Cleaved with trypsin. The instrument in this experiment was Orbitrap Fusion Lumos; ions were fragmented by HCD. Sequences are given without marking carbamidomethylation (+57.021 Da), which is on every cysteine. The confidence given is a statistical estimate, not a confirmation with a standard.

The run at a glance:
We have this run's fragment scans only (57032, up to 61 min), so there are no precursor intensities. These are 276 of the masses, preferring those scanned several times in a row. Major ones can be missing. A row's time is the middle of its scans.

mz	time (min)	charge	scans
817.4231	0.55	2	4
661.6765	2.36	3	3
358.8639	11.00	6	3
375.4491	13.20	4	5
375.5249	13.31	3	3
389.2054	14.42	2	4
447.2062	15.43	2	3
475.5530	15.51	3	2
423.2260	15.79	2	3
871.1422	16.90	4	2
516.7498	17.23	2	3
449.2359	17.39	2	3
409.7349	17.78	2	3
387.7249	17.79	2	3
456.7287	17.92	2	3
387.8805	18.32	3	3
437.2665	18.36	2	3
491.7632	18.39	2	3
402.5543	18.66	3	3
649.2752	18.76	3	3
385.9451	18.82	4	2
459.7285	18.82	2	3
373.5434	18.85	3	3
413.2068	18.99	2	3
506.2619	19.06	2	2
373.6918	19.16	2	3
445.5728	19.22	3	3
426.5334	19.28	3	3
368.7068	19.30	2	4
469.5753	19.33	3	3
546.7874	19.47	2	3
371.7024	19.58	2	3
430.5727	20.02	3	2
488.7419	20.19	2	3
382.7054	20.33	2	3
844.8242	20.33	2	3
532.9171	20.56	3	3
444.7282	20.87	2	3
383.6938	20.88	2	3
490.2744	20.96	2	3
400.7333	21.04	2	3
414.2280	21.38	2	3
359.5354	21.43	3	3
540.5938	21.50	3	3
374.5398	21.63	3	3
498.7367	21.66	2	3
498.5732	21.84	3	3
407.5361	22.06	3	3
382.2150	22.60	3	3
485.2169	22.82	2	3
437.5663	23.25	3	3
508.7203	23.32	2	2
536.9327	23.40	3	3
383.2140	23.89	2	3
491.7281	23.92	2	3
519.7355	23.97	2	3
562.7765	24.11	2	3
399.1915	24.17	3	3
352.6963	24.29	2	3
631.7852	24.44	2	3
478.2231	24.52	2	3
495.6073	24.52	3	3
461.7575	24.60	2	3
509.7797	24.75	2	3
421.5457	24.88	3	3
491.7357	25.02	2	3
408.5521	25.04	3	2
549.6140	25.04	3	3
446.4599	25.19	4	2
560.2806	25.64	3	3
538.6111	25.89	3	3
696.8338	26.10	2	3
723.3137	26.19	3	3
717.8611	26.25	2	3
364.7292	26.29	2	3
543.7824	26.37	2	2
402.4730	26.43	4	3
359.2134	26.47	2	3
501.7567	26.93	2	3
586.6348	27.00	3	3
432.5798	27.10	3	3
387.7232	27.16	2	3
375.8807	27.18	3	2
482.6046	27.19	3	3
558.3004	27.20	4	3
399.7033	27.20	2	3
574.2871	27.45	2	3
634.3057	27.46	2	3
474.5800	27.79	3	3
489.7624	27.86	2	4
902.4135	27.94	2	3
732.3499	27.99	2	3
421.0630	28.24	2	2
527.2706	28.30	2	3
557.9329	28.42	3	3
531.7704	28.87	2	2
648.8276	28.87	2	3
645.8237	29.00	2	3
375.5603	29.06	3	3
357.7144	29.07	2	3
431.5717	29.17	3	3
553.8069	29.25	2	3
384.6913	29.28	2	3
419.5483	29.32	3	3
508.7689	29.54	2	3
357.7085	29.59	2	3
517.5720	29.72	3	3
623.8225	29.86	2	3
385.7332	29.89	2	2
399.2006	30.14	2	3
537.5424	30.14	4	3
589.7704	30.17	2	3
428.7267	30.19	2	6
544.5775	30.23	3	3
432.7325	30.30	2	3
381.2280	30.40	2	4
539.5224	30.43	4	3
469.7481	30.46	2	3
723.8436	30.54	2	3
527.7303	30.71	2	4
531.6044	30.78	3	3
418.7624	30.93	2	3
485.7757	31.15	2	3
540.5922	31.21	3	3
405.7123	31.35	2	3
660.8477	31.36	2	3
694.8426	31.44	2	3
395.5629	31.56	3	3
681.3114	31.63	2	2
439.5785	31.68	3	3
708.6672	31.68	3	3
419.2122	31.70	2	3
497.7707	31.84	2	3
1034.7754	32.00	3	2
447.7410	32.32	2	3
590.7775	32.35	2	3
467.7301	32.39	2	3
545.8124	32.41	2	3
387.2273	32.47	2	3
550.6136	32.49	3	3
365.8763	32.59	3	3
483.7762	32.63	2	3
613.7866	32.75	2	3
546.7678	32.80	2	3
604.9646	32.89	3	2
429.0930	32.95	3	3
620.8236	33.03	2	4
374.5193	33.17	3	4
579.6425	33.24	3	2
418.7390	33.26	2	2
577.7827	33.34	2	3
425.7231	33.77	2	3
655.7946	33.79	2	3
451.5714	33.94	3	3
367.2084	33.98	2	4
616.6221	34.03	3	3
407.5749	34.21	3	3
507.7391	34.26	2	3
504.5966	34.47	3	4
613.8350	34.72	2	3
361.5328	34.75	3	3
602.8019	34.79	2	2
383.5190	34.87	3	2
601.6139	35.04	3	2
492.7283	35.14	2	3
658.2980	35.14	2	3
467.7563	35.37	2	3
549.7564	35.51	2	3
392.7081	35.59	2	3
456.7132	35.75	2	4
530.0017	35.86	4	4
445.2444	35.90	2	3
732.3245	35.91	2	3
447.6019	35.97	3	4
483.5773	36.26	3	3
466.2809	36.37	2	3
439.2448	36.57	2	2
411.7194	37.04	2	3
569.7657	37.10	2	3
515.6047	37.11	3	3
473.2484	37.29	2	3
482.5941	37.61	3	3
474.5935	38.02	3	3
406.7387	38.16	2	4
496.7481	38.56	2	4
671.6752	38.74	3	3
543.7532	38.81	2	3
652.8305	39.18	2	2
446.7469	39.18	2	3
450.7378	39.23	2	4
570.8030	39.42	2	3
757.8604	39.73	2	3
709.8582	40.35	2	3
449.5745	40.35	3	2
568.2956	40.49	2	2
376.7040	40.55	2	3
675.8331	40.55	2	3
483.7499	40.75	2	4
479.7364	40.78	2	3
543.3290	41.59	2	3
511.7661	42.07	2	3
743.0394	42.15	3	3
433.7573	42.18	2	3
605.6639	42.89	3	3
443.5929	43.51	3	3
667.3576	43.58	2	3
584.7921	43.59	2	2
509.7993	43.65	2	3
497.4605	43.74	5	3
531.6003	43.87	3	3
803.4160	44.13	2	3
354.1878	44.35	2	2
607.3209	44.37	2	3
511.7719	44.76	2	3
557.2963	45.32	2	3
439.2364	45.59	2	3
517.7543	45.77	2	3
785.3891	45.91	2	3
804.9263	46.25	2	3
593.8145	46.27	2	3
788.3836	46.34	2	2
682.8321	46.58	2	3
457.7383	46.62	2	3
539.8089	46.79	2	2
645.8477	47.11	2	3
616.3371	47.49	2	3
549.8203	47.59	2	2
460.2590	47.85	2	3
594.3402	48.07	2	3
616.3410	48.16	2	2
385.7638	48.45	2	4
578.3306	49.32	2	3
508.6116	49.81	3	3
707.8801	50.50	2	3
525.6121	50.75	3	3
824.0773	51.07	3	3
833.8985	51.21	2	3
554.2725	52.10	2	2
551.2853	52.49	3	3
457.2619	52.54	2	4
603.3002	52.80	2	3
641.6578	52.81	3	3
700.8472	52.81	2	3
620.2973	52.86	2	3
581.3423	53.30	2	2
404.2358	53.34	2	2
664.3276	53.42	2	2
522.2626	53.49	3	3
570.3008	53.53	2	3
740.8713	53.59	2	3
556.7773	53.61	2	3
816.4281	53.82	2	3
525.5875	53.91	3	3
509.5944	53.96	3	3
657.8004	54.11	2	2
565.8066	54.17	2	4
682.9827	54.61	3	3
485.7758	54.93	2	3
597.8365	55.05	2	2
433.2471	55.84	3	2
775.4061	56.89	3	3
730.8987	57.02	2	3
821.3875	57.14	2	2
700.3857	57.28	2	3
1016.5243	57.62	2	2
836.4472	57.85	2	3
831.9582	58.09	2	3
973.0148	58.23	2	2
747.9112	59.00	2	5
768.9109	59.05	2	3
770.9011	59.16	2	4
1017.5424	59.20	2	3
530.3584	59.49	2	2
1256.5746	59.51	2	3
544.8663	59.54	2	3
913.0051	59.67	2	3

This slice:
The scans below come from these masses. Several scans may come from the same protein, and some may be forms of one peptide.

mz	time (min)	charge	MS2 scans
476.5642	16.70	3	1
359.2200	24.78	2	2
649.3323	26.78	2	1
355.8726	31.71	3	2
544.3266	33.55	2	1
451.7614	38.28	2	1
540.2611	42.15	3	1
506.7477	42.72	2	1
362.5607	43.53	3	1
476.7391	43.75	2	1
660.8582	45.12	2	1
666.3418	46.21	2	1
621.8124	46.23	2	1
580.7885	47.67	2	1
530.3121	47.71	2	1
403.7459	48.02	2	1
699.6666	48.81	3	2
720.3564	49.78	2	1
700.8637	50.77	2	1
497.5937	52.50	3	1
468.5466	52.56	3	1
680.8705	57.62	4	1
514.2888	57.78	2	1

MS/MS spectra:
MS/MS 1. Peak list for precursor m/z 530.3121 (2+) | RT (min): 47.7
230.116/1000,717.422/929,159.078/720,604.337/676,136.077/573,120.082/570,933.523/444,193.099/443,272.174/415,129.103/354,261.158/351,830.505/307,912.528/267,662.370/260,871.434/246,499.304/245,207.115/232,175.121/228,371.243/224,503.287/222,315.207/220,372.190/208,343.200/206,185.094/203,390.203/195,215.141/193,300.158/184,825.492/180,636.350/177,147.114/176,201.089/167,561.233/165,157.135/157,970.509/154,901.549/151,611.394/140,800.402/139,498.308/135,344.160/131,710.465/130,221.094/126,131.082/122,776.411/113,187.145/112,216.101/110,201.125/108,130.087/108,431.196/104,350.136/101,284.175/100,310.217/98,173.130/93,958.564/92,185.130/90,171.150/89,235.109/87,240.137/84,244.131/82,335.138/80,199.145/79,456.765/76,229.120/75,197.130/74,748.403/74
Matched peaks:
147.114	y1
261.158	y2
390.203	y3
503.287	y4
604.337	y5
717.422	y6
830.505	y7
901.549	y8
958.564	y9
159.078	b2
230.116	b3
343.200	b4
129.103	y1-18
130.087	y1-17
244.131	y2-17
372.190	y3-18
131.082	a2
315.207	a4
ID: TGAIITIENK (0.99)

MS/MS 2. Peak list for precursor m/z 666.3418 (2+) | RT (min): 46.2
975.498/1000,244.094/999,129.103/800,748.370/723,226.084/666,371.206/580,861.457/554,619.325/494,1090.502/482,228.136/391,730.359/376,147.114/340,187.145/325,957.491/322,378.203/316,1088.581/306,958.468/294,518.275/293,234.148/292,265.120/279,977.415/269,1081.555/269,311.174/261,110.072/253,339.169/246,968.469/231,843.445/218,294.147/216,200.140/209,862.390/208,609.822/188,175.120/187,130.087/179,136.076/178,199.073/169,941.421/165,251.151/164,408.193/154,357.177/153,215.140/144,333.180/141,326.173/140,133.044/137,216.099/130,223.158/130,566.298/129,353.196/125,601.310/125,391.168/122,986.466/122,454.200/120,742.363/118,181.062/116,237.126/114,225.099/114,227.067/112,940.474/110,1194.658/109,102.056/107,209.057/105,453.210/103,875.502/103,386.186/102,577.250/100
Matched peaks:
147.114	y1
234.148	y2
371.206	y3
518.275	y4
619.325	y5
748.370	y6
861.457	y7
975.498	y8
1088.581	y9
244.094	b2
357.177	b3
129.103	y1-18
130.087	y1-17
353.196	y3-18
601.310	y5-18
730.359	y6-18
843.445	y7-18
957.491	y8-18
958.468	y8-17
226.084	b2-18
227.067	b2-17
339.169	b3-18
453.210	b4-18
454.200	b4-17
566.298	b5-18
102.056	a1
216.099	a2
200.140	int(NI-28)
225.099	int(HS)
228.136	int(NI)
386.186	int(TFH)
110.072	imm. H
ID: ENINLETFHSK (0.99)

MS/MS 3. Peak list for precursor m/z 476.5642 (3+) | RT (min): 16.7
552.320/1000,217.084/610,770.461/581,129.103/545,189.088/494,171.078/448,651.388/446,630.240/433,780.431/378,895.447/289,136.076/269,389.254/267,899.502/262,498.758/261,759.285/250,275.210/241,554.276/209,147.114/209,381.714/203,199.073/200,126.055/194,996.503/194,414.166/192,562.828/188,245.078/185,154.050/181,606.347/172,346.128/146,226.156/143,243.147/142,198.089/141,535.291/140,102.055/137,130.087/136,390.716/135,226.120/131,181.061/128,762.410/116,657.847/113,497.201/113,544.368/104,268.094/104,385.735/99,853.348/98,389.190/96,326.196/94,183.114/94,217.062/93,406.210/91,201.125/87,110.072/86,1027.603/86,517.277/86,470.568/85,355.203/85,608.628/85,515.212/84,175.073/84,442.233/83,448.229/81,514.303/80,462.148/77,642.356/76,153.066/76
Matched peaks:
147.114	y1
275.210	y2
389.254	y3
552.320	y4
651.388	y5
326.196	y5^2
780.431	y6
390.716	y6^2
895.447	y7
448.229	y7^2
996.503	y8
498.758	y8^2
129.103	y1-18
130.087	y1-17
535.291	y4-17
762.410	y6-18
381.714	y6-18^2
554.276	y9-18^2
198.089	b2-18
199.073	b2-17
414.166	b4-18
515.212	b5-18
630.240	b6-18
759.285	b7-18
470.568	precursor-18^3
175.073	int(SS)
189.088	int(SE-28)
217.084	int(SE)
243.147	int(NK)
245.078	int(DE)
346.128	int(ETD)
406.210	int(YNK)
102.055	imm. E
136.076	imm. Y
ID: QSSETDEVYNKK (0.99)

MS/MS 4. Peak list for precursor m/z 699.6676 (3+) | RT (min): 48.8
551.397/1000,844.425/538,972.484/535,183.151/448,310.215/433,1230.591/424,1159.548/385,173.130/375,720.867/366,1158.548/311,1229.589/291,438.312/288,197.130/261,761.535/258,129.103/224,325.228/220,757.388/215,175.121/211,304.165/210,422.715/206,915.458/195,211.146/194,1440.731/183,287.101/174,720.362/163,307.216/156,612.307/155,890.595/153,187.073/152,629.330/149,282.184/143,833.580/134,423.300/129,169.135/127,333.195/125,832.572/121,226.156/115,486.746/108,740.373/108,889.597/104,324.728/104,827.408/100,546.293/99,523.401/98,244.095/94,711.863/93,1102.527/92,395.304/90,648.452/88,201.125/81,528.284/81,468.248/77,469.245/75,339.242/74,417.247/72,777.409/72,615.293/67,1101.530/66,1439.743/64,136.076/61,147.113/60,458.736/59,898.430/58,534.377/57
Matched peaks: none made
ID: no peptide assigned

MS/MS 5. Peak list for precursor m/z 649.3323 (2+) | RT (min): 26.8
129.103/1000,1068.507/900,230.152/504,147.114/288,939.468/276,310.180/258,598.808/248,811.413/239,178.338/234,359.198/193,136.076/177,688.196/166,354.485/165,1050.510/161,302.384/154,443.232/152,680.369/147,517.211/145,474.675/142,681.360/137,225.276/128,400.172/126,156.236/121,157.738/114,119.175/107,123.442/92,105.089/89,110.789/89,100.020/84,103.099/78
Matched peaks:
147.114	y1
310.180	y2
680.369	y5
811.413	y6
939.468	y7
1068.507	y8
598.808	y9^2
230.152	b2
359.198	b3
129.103	y1-18
1050.510	y8-18
517.211	int(EQMQ)
136.076	imm. Y
ID: TKEQMQEIYK (0.99)

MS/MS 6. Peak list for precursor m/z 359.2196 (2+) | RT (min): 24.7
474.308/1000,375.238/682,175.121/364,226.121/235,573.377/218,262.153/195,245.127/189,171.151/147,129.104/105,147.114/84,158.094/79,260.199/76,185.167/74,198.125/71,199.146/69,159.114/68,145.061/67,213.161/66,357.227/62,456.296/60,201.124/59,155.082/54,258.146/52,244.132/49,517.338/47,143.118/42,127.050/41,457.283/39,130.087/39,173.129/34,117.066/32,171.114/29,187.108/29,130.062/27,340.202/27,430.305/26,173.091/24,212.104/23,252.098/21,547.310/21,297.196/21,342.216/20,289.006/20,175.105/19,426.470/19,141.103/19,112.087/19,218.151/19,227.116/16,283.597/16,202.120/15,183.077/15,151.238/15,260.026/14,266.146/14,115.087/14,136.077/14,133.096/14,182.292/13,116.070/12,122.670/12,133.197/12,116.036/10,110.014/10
Matched peaks:
175.121	y1
262.153	y2
375.238	y3
474.308	y4
573.377	y5
145.061	b2
244.132	b3
158.094	y1-17
245.127	y2-17
357.227	y3-18
456.296	y4-18
457.283	y4-17
127.050	b2-18
226.121	b3-18
117.066	a2
159.114	int(SV-28)
171.151	int(VV-28)
173.129	int(LS-28)
185.167	int(VL-28)
187.108	int(SV)
199.146	int(VV)
201.124	int(LS)
213.161	int(VL)
112.087	imm. R-17
ID: GSVVLSR (0.98)

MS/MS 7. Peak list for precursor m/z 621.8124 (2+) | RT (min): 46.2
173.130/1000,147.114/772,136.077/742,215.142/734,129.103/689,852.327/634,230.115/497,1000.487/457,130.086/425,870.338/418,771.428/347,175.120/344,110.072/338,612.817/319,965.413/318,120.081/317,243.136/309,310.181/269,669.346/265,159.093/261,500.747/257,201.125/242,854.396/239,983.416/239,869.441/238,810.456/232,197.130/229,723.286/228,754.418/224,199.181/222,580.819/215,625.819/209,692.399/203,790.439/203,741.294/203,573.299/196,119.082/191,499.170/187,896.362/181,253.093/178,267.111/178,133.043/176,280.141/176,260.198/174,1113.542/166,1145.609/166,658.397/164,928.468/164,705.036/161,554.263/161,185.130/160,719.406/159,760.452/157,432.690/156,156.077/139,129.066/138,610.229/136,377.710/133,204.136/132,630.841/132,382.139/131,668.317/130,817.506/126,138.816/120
Matched peaks:
147.114	y1
260.198	y2
754.418	y6
377.710	y6^2
869.441	y7
1000.487	y8
500.747	y8^2
243.136	b2
741.294	b6
870.338	b7
983.416	b8
129.103	y1-18
130.086	y1-17
723.286	b6-18
852.327	b7-18
965.413	b8-18
215.142	a2
382.139	int(HDE)
110.072	imm. H
ID: ELMDHDEIIK (0.99)

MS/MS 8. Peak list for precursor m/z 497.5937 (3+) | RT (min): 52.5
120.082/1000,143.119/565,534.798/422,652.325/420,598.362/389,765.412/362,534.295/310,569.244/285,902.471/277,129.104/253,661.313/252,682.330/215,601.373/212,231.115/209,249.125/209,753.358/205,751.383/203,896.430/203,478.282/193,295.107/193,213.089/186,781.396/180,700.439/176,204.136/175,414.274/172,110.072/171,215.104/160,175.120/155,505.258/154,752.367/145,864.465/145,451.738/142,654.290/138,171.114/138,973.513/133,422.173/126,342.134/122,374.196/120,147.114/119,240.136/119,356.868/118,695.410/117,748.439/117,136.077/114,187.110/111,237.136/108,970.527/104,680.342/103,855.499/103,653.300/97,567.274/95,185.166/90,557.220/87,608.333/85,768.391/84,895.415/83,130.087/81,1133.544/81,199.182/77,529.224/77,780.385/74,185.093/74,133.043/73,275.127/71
Matched peaks:
147.114	y1
204.136	y2
414.274	y4
598.362	y6
855.499	y8
970.527	y9
534.295	y10^2
129.104	y1-18
130.087	y1-17
187.110	y2-17
249.125	a2
342.134	int(PDE)
120.082	imm. F
ID: EFFPDEKPSPLGK (0.99)
Likely also present: AVSTCAHLFWSGR, 3+, precursor 497.91. Ions: b2 171.114, y1 175.120, y4 505.258, y5 652.325, y6 765.412, y7 902.471, y8 973.513, y9 1133.544

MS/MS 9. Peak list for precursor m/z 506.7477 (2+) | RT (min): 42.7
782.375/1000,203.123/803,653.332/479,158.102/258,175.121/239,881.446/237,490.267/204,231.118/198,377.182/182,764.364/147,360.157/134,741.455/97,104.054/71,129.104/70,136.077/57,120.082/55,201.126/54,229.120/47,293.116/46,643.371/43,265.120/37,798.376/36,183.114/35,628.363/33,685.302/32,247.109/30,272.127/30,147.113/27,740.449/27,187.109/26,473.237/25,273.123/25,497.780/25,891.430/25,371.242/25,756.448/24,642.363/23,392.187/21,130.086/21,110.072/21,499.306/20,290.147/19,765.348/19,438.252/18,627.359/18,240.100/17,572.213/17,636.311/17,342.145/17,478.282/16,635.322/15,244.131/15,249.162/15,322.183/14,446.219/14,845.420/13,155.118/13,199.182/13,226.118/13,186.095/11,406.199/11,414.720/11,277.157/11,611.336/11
Matched peaks:
175.121	y1
290.147	y2
377.182	y3
490.267	y4
653.332	y5
782.375	y6
881.446	y7
231.118	b2
636.311	b5
273.123	y2-17
473.237	y4-17
635.322	y5-18
764.364	y6-18
765.348	y6-17
203.123	a2
183.114	int(IS-18)
201.126	int(IS)
229.120	int(VE)
249.162	int(YI-28)
265.120	int(EY-28)
277.157	int(YI)
293.116	int(EY)
392.187	int(VEY)
406.199	int(EYI)
104.054	imm. M
136.077	imm. Y
ID: MVEYISDR (0.99)

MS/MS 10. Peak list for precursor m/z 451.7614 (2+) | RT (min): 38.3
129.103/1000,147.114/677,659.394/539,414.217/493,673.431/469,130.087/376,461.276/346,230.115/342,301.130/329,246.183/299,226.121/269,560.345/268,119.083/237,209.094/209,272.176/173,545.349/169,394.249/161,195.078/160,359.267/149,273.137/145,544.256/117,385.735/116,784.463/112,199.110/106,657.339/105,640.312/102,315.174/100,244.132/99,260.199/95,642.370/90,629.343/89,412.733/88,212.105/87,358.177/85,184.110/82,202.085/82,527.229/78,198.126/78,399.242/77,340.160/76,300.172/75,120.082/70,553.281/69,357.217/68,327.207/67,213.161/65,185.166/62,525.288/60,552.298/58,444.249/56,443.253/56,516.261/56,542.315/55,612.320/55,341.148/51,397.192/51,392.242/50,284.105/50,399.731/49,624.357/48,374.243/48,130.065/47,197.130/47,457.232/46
Matched peaks:
147.114	y1
246.183	y2
359.267	y3
545.349	y4
659.394	y5
394.249	y6^2
244.132	b2
358.177	b3
544.256	b4
657.339	b5
129.103	y1-18
130.087	y1-17
642.370	y5-17
385.735	y6-17^2
226.121	b2-18
341.148	b3-17
527.229	b4-17
640.312	b5-17
516.261	a4
629.343	a5
443.253	precursor-17^2
399.242	int(WLV)
414.217	int(NWL)
542.315	int(KNWL)
ID: DKNWLVK (0.99)

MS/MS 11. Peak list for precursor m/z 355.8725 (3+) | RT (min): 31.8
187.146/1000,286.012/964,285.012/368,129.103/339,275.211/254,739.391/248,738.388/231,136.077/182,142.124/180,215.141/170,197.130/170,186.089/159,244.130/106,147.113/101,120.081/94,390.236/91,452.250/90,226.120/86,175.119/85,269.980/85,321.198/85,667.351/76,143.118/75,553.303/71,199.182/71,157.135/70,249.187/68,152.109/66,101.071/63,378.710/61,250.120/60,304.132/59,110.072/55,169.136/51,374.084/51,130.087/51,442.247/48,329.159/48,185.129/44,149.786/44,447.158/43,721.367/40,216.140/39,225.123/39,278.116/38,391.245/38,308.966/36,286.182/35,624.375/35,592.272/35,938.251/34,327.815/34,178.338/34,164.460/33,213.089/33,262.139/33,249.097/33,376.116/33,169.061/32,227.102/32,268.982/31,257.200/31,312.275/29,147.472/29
Matched peaks:
147.113	y1
275.211	y2
390.236	y3
553.303	y4
667.351	y5
738.388	y6
215.141	b2
129.103	y1-18
130.087	y1-17
257.200	y2-18
721.367	y6-17
197.130	b2-18
187.146	a2
136.077	imm. Y
ID: LTIANYDKK (0.99)

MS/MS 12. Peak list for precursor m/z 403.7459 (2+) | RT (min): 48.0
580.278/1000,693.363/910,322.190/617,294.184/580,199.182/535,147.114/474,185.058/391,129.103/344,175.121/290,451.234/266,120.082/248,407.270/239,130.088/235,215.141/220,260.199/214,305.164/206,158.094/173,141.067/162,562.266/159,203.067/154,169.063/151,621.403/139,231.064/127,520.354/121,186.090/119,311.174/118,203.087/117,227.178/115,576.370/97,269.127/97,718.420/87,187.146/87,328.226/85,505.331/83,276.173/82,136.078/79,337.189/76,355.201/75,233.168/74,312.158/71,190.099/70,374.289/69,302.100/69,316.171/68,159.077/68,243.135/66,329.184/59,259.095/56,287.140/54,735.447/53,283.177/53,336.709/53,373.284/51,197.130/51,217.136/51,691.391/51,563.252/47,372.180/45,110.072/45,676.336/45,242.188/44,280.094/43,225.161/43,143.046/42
Matched peaks:
147.114	y1
294.184	y2
407.270	y3
520.354	y4
621.403	y5
735.447	y6
186.090	b2
287.140	b3
129.103	y1-18
130.088	y1-17
276.173	y2-18
718.420	y6-17
169.063	b2-17
269.127	b3-18
158.094	a2
311.174	int(NTL-18)
328.226	int(TLI)
329.184	int(NTL)
120.082	imm. F
ID: ANTLIFK (0.99)

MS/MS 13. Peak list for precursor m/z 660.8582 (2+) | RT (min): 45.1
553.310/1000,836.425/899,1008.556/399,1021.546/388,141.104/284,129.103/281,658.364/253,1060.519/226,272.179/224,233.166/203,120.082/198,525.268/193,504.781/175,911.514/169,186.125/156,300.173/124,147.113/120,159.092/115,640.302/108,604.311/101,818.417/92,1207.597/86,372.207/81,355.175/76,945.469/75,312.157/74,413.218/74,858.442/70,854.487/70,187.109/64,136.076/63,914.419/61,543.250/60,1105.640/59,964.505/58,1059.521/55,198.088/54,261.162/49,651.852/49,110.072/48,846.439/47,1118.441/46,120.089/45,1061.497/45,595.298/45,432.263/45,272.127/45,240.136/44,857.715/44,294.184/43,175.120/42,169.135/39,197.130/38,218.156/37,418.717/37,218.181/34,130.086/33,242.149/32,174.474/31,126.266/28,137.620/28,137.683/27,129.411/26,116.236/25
Matched peaks:
147.113	y1
294.184	y2
525.268	y5
640.302	y6
836.425	y8
418.717	y8^2
964.505	y9
1021.546	y10
1207.597	y11
604.311	y11^2
300.173	b2
129.103	y1-18
130.086	y1-17
818.417	y8-18
595.298	y11-18^2
272.179	a2
651.852	precursor-18^2
312.157	int(PVD)
372.207	int(WGK)
543.250	int(PVDSGS)
120.082	imm. F
159.092	imm. W
ID: IWGKPVDSGSFK (0.99)

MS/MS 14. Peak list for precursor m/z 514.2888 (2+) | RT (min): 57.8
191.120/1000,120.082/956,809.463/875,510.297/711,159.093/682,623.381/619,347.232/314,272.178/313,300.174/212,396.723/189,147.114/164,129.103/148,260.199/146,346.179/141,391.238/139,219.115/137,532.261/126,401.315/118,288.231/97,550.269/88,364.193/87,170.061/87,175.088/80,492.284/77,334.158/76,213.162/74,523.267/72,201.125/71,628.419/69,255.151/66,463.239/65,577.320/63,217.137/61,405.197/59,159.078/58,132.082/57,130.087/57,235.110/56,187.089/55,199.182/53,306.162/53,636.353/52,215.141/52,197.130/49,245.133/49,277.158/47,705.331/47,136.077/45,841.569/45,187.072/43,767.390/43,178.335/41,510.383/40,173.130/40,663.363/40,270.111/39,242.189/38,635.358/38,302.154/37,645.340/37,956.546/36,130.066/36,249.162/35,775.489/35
Matched peaks:
147.114	y1
260.199	y2
347.232	y3
510.297	y4
623.381	y5
809.463	y6
219.115	b2
405.197	b3
129.103	y1-18
130.087	y1-17
242.189	y2-18
492.284	y4-18
396.723	y6-17^2
191.120	a2
173.130	int(SL-28)
201.125	int(SL)
249.162	int(IY-28)
272.178	int(WI-28)
277.158	int(IY)
300.174	int(WI)
306.162	int(FW-28)
334.158	int(FW)
346.179	int(IYS-18)
364.193	int(IYS)
463.239	int(WIY)
550.269	int(WIYS)
120.082	imm. F
136.077	imm. Y
159.093	imm. W
ID: AFWIYSLK (0.99)

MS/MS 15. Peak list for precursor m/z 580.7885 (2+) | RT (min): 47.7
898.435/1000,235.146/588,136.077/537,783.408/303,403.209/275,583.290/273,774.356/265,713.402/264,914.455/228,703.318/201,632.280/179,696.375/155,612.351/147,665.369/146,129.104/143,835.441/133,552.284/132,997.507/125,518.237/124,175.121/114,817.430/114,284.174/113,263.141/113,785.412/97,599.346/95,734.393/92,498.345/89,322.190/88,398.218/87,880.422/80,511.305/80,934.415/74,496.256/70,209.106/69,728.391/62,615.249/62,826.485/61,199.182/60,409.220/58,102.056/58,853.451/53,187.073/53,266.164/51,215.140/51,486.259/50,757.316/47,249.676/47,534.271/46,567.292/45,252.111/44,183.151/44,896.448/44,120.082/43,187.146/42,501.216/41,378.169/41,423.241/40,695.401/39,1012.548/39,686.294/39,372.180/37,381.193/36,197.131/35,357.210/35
Matched peaks:
175.121	y1
409.220	y3
496.256	y4
583.290	y5
696.375	y6
783.408	y7
898.435	y8
997.507	y9
263.141	b2
378.169	b3
880.422	y8-18
235.146	a2
136.077	imm. Y
ID: YVDSLSSYAR (0.99)

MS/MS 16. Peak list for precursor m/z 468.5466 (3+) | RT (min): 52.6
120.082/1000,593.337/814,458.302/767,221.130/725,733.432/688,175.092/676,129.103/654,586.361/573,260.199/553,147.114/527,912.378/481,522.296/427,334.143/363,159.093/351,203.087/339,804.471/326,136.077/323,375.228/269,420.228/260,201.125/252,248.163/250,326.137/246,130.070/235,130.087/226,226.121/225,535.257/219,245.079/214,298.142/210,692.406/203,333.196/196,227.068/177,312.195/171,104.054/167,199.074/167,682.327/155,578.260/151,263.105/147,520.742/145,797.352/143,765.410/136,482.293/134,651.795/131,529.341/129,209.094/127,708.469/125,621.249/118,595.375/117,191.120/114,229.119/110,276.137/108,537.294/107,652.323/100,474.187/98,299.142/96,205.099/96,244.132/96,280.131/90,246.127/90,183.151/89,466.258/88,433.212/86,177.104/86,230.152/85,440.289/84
Matched peaks:
147.114	y1
333.196	y2
420.228	y3
535.257	y4
682.327	y5
797.352	y6
912.378	y7
520.742	y8^2
578.260	y9^2
651.795	y10^2
129.103	y1-18
130.087	y1-17
221.130	a2
474.187	int(DKDD)
120.082	imm. F
159.093	imm. W
ID: TFDKDDFDSWK (0.99)
Likely also present: YYVTIIDAPGHR, 3+, precursor 468.92. Ions: y4 466.258, y5 537.294, y6 652.323, y7 765.410

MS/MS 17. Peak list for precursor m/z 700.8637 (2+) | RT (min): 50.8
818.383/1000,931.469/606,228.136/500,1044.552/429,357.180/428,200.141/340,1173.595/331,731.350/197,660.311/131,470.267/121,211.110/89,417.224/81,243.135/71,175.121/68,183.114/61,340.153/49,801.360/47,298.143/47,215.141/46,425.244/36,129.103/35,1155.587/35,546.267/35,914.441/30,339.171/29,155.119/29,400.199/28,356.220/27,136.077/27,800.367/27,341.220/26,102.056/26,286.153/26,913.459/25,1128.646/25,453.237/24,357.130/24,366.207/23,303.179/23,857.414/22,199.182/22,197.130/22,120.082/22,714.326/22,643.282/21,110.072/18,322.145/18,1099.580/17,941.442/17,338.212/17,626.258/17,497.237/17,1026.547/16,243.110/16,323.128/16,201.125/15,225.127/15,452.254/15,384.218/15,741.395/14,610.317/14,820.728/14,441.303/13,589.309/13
Matched peaks:
175.121	y1
303.179	y2
417.224	y3
546.267	y4
660.311	y5
731.350	y6
818.383	y7
931.469	y8
1044.552	y9
1173.595	y10
228.136	b2
357.180	b3
470.267	b4
286.153	y2-17
400.199	y3-17
643.282	y5-17
714.326	y6-17
800.367	y7-18
801.360	y7-17
913.459	y8-18
914.441	y8-17
1026.547	y9-18
1155.587	y10-18
211.110	b2-17
339.171	b3-18
340.153	b3-17
452.254	b4-18
453.237	b4-17
200.141	a2
183.114	int(IS-18)
201.125	int(IS)
215.141	int(LE-28)
225.127	int(LE-18)
243.110	int(NQ)
243.135	int(LE)
338.212	int(LEL-18)
356.220	int(LEL)
102.056	imm. E
ID: NLELISANENQR (0.99)

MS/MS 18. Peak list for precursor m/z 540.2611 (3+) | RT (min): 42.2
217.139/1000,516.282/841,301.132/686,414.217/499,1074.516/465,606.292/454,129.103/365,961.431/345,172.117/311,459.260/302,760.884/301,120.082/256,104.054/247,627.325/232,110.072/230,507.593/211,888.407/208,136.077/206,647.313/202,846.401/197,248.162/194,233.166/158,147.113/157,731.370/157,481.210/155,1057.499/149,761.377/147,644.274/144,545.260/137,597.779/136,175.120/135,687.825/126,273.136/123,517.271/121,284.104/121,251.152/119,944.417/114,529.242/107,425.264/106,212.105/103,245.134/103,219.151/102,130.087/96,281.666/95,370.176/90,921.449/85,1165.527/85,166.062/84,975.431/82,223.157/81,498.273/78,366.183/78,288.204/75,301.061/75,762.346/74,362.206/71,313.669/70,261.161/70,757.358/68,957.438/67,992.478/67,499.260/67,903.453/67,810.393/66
Matched peaks:
147.113	y1
248.162	y2
362.206	y3
459.260	y4
516.282	y5
731.370	y7
846.401	y8
961.431	y9
1074.516	y10
606.292	y11^2
687.825	y12^2
245.134	b2
545.260	b4
273.136	b4^2
888.407	b7
975.431	b8
129.103	y1-18
130.087	y1-17
498.273	y5-18
499.260	y5-17
313.669	y6-18^2
1057.499	y10-17
529.242	y10-17^2
597.779	y11-17^2
217.139	a2
212.105	int(PN)
223.157	int(HI-28)
251.152	int(HI)
301.132	int(YH)
366.183	int(HID)
370.176	int(SQGP)
414.217	int(IYH)
481.210	int(HIDD)
104.054	imm. M
110.072	imm. H
136.077	imm. Y
ID: MIYHIDDSQGPNTK (0.99)

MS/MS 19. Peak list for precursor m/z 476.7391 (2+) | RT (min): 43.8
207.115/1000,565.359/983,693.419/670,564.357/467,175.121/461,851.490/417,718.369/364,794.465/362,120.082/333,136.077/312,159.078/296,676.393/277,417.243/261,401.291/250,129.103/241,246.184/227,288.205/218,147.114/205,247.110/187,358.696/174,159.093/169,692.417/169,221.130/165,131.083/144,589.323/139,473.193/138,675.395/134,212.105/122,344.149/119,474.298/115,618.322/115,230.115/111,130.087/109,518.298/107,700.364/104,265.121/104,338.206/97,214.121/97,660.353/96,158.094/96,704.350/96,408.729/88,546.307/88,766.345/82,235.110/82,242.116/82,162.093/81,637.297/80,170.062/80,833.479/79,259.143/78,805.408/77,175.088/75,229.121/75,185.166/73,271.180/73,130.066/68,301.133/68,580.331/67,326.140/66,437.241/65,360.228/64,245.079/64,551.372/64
Matched peaks:
147.114	y1
246.184	y2
474.298	y4
589.323	y5
718.369	y6
235.110	b2
129.103	y1-18
130.087	y1-17
700.364	y6-18
207.115	a2
326.140	int(EN(+0.98)V-18)
344.149	int(EN(+0.98)V)
473.193	int(EN(+0.98)VE)
120.082	imm. F
ID: SFEN(+0.98)VEVK (0.85)

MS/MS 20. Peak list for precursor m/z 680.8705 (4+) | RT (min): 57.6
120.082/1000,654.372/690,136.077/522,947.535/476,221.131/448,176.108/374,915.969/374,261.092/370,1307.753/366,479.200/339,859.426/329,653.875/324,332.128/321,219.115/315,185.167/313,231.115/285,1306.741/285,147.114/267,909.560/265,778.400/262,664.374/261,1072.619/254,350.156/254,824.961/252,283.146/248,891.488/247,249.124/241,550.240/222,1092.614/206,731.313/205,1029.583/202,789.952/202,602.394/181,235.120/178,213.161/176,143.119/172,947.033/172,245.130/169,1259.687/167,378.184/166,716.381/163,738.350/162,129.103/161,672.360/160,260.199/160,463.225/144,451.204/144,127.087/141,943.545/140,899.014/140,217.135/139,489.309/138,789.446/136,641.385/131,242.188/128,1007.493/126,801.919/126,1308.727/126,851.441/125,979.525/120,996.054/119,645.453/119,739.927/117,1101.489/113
Matched peaks:
147.114	y1
260.199	y2
641.385	y5
1029.583	y9
738.350	b6
851.441	b7
129.103	y1-18
242.188	y2-18
ID: HKN(+0.98)EVEIVAVNDLTQSSTLMHLLK (0.65)

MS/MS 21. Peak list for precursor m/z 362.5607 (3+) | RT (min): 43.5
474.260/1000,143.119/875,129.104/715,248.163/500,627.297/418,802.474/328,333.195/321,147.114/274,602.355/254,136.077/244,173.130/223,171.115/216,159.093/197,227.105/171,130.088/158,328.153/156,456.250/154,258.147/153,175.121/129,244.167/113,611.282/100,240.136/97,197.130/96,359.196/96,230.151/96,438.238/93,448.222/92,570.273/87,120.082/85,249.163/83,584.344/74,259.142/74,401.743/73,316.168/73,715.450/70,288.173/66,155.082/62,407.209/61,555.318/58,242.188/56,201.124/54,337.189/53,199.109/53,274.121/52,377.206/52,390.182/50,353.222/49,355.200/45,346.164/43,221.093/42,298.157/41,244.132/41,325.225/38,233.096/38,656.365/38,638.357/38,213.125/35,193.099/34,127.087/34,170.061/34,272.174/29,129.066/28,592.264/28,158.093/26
Matched peaks:
147.114	y1
248.163	y2
377.206	y3
474.260	y4
602.355	y5
802.474	y7
401.743	y7^2
171.115	b2
129.104	y1-18
130.088	y1-17
230.151	y2-18
359.196	y3-18
456.250	y4-18
584.344	y5-18
353.222	b4-18
143.119	a2
173.130	int(IS-28)
199.109	int(PE-28)
201.124	int(IS)
227.105	int(PE)
240.136	int(GIS-18)
242.188	int(LK)
258.147	int(GIS)
328.153	int(PET)
337.189	int(KPE-18)
355.200	int(KPE)
ID: IGISLKPETK (0.99)

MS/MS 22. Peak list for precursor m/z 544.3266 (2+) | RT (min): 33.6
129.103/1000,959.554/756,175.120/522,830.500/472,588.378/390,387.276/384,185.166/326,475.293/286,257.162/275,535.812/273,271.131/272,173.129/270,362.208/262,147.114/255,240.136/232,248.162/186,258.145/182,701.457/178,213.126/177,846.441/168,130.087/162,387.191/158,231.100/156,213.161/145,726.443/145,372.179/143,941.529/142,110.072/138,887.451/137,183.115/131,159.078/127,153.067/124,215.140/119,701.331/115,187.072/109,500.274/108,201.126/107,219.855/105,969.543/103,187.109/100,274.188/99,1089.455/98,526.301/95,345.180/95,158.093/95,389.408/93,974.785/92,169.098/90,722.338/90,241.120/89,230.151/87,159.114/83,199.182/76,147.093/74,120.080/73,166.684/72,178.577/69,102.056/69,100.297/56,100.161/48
Matched peaks:
147.114	y1
248.162	y2
362.208	y3
475.293	y4
588.378	y5
701.457	y6
830.500	y7
959.554	y8
258.145	b2
387.191	b3
500.274	b4
726.443	b6
941.529	b8
129.103	y1-18
130.087	y1-17
345.180	y3-17
240.136	b2-18
241.120	b2-17
230.151	a2
535.812	precursor-17^2
372.179	int(EEI)
102.056	imm. E
ID: KEEILLNTK (0.99)

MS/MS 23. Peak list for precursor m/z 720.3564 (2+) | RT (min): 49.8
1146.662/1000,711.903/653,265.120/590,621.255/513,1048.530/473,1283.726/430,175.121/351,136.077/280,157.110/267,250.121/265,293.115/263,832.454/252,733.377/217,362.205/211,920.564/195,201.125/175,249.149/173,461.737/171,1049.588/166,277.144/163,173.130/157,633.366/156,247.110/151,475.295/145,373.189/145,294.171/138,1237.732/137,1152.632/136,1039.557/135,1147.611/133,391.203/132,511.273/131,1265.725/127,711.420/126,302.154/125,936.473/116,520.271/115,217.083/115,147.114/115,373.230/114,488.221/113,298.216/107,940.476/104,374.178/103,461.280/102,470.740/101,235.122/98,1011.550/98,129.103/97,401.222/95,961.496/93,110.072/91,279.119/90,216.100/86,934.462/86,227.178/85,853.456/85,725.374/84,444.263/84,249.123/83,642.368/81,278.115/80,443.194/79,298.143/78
Matched peaks:
147.114	y1
362.205	y3
475.295	y4
733.377	y6
832.454	y7
961.496	y8
1048.530	y9
1147.611	y10
293.115	b2
129.103	y1-18
374.178	b3-18
265.120	a2
136.077	imm. Y
ID: EYVSEVEQ(+0.98)INTK (0.98)

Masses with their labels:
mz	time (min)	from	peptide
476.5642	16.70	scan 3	QSSETDEVYNKK
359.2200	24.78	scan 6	GSVVLSR
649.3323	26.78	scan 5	TKEQMQEIYK
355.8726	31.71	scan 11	LTIANYDKK
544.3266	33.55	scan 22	KEEILLNTK
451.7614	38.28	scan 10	DKNWLVK
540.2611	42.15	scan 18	MIYHIDDSQGPNTK
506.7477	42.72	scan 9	MVEYISDR
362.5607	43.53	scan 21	IGISLKPETK
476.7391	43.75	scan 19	SFEN(+0.98)VEVK
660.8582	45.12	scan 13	IWGKPVDSGSFK
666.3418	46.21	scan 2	ENINLETFHSK
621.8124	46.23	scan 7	ELMDHDEIIK
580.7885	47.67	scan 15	YVDSLSSYAR
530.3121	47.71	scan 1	TGAIITIENK
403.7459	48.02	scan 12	ANTLIFK
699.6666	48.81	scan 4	unknown
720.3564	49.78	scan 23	EYVSEVEQ(+0.98)INTK
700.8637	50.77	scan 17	NLELISANENQR
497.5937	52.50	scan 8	EFFPDEKPSPLGK
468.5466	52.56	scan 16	TFDKDDFDSWK
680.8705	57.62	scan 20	HKN(+0.98)EVEIVAVNDLTQSSTLMHLLK (uncertain)
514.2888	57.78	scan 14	AFWIYSLK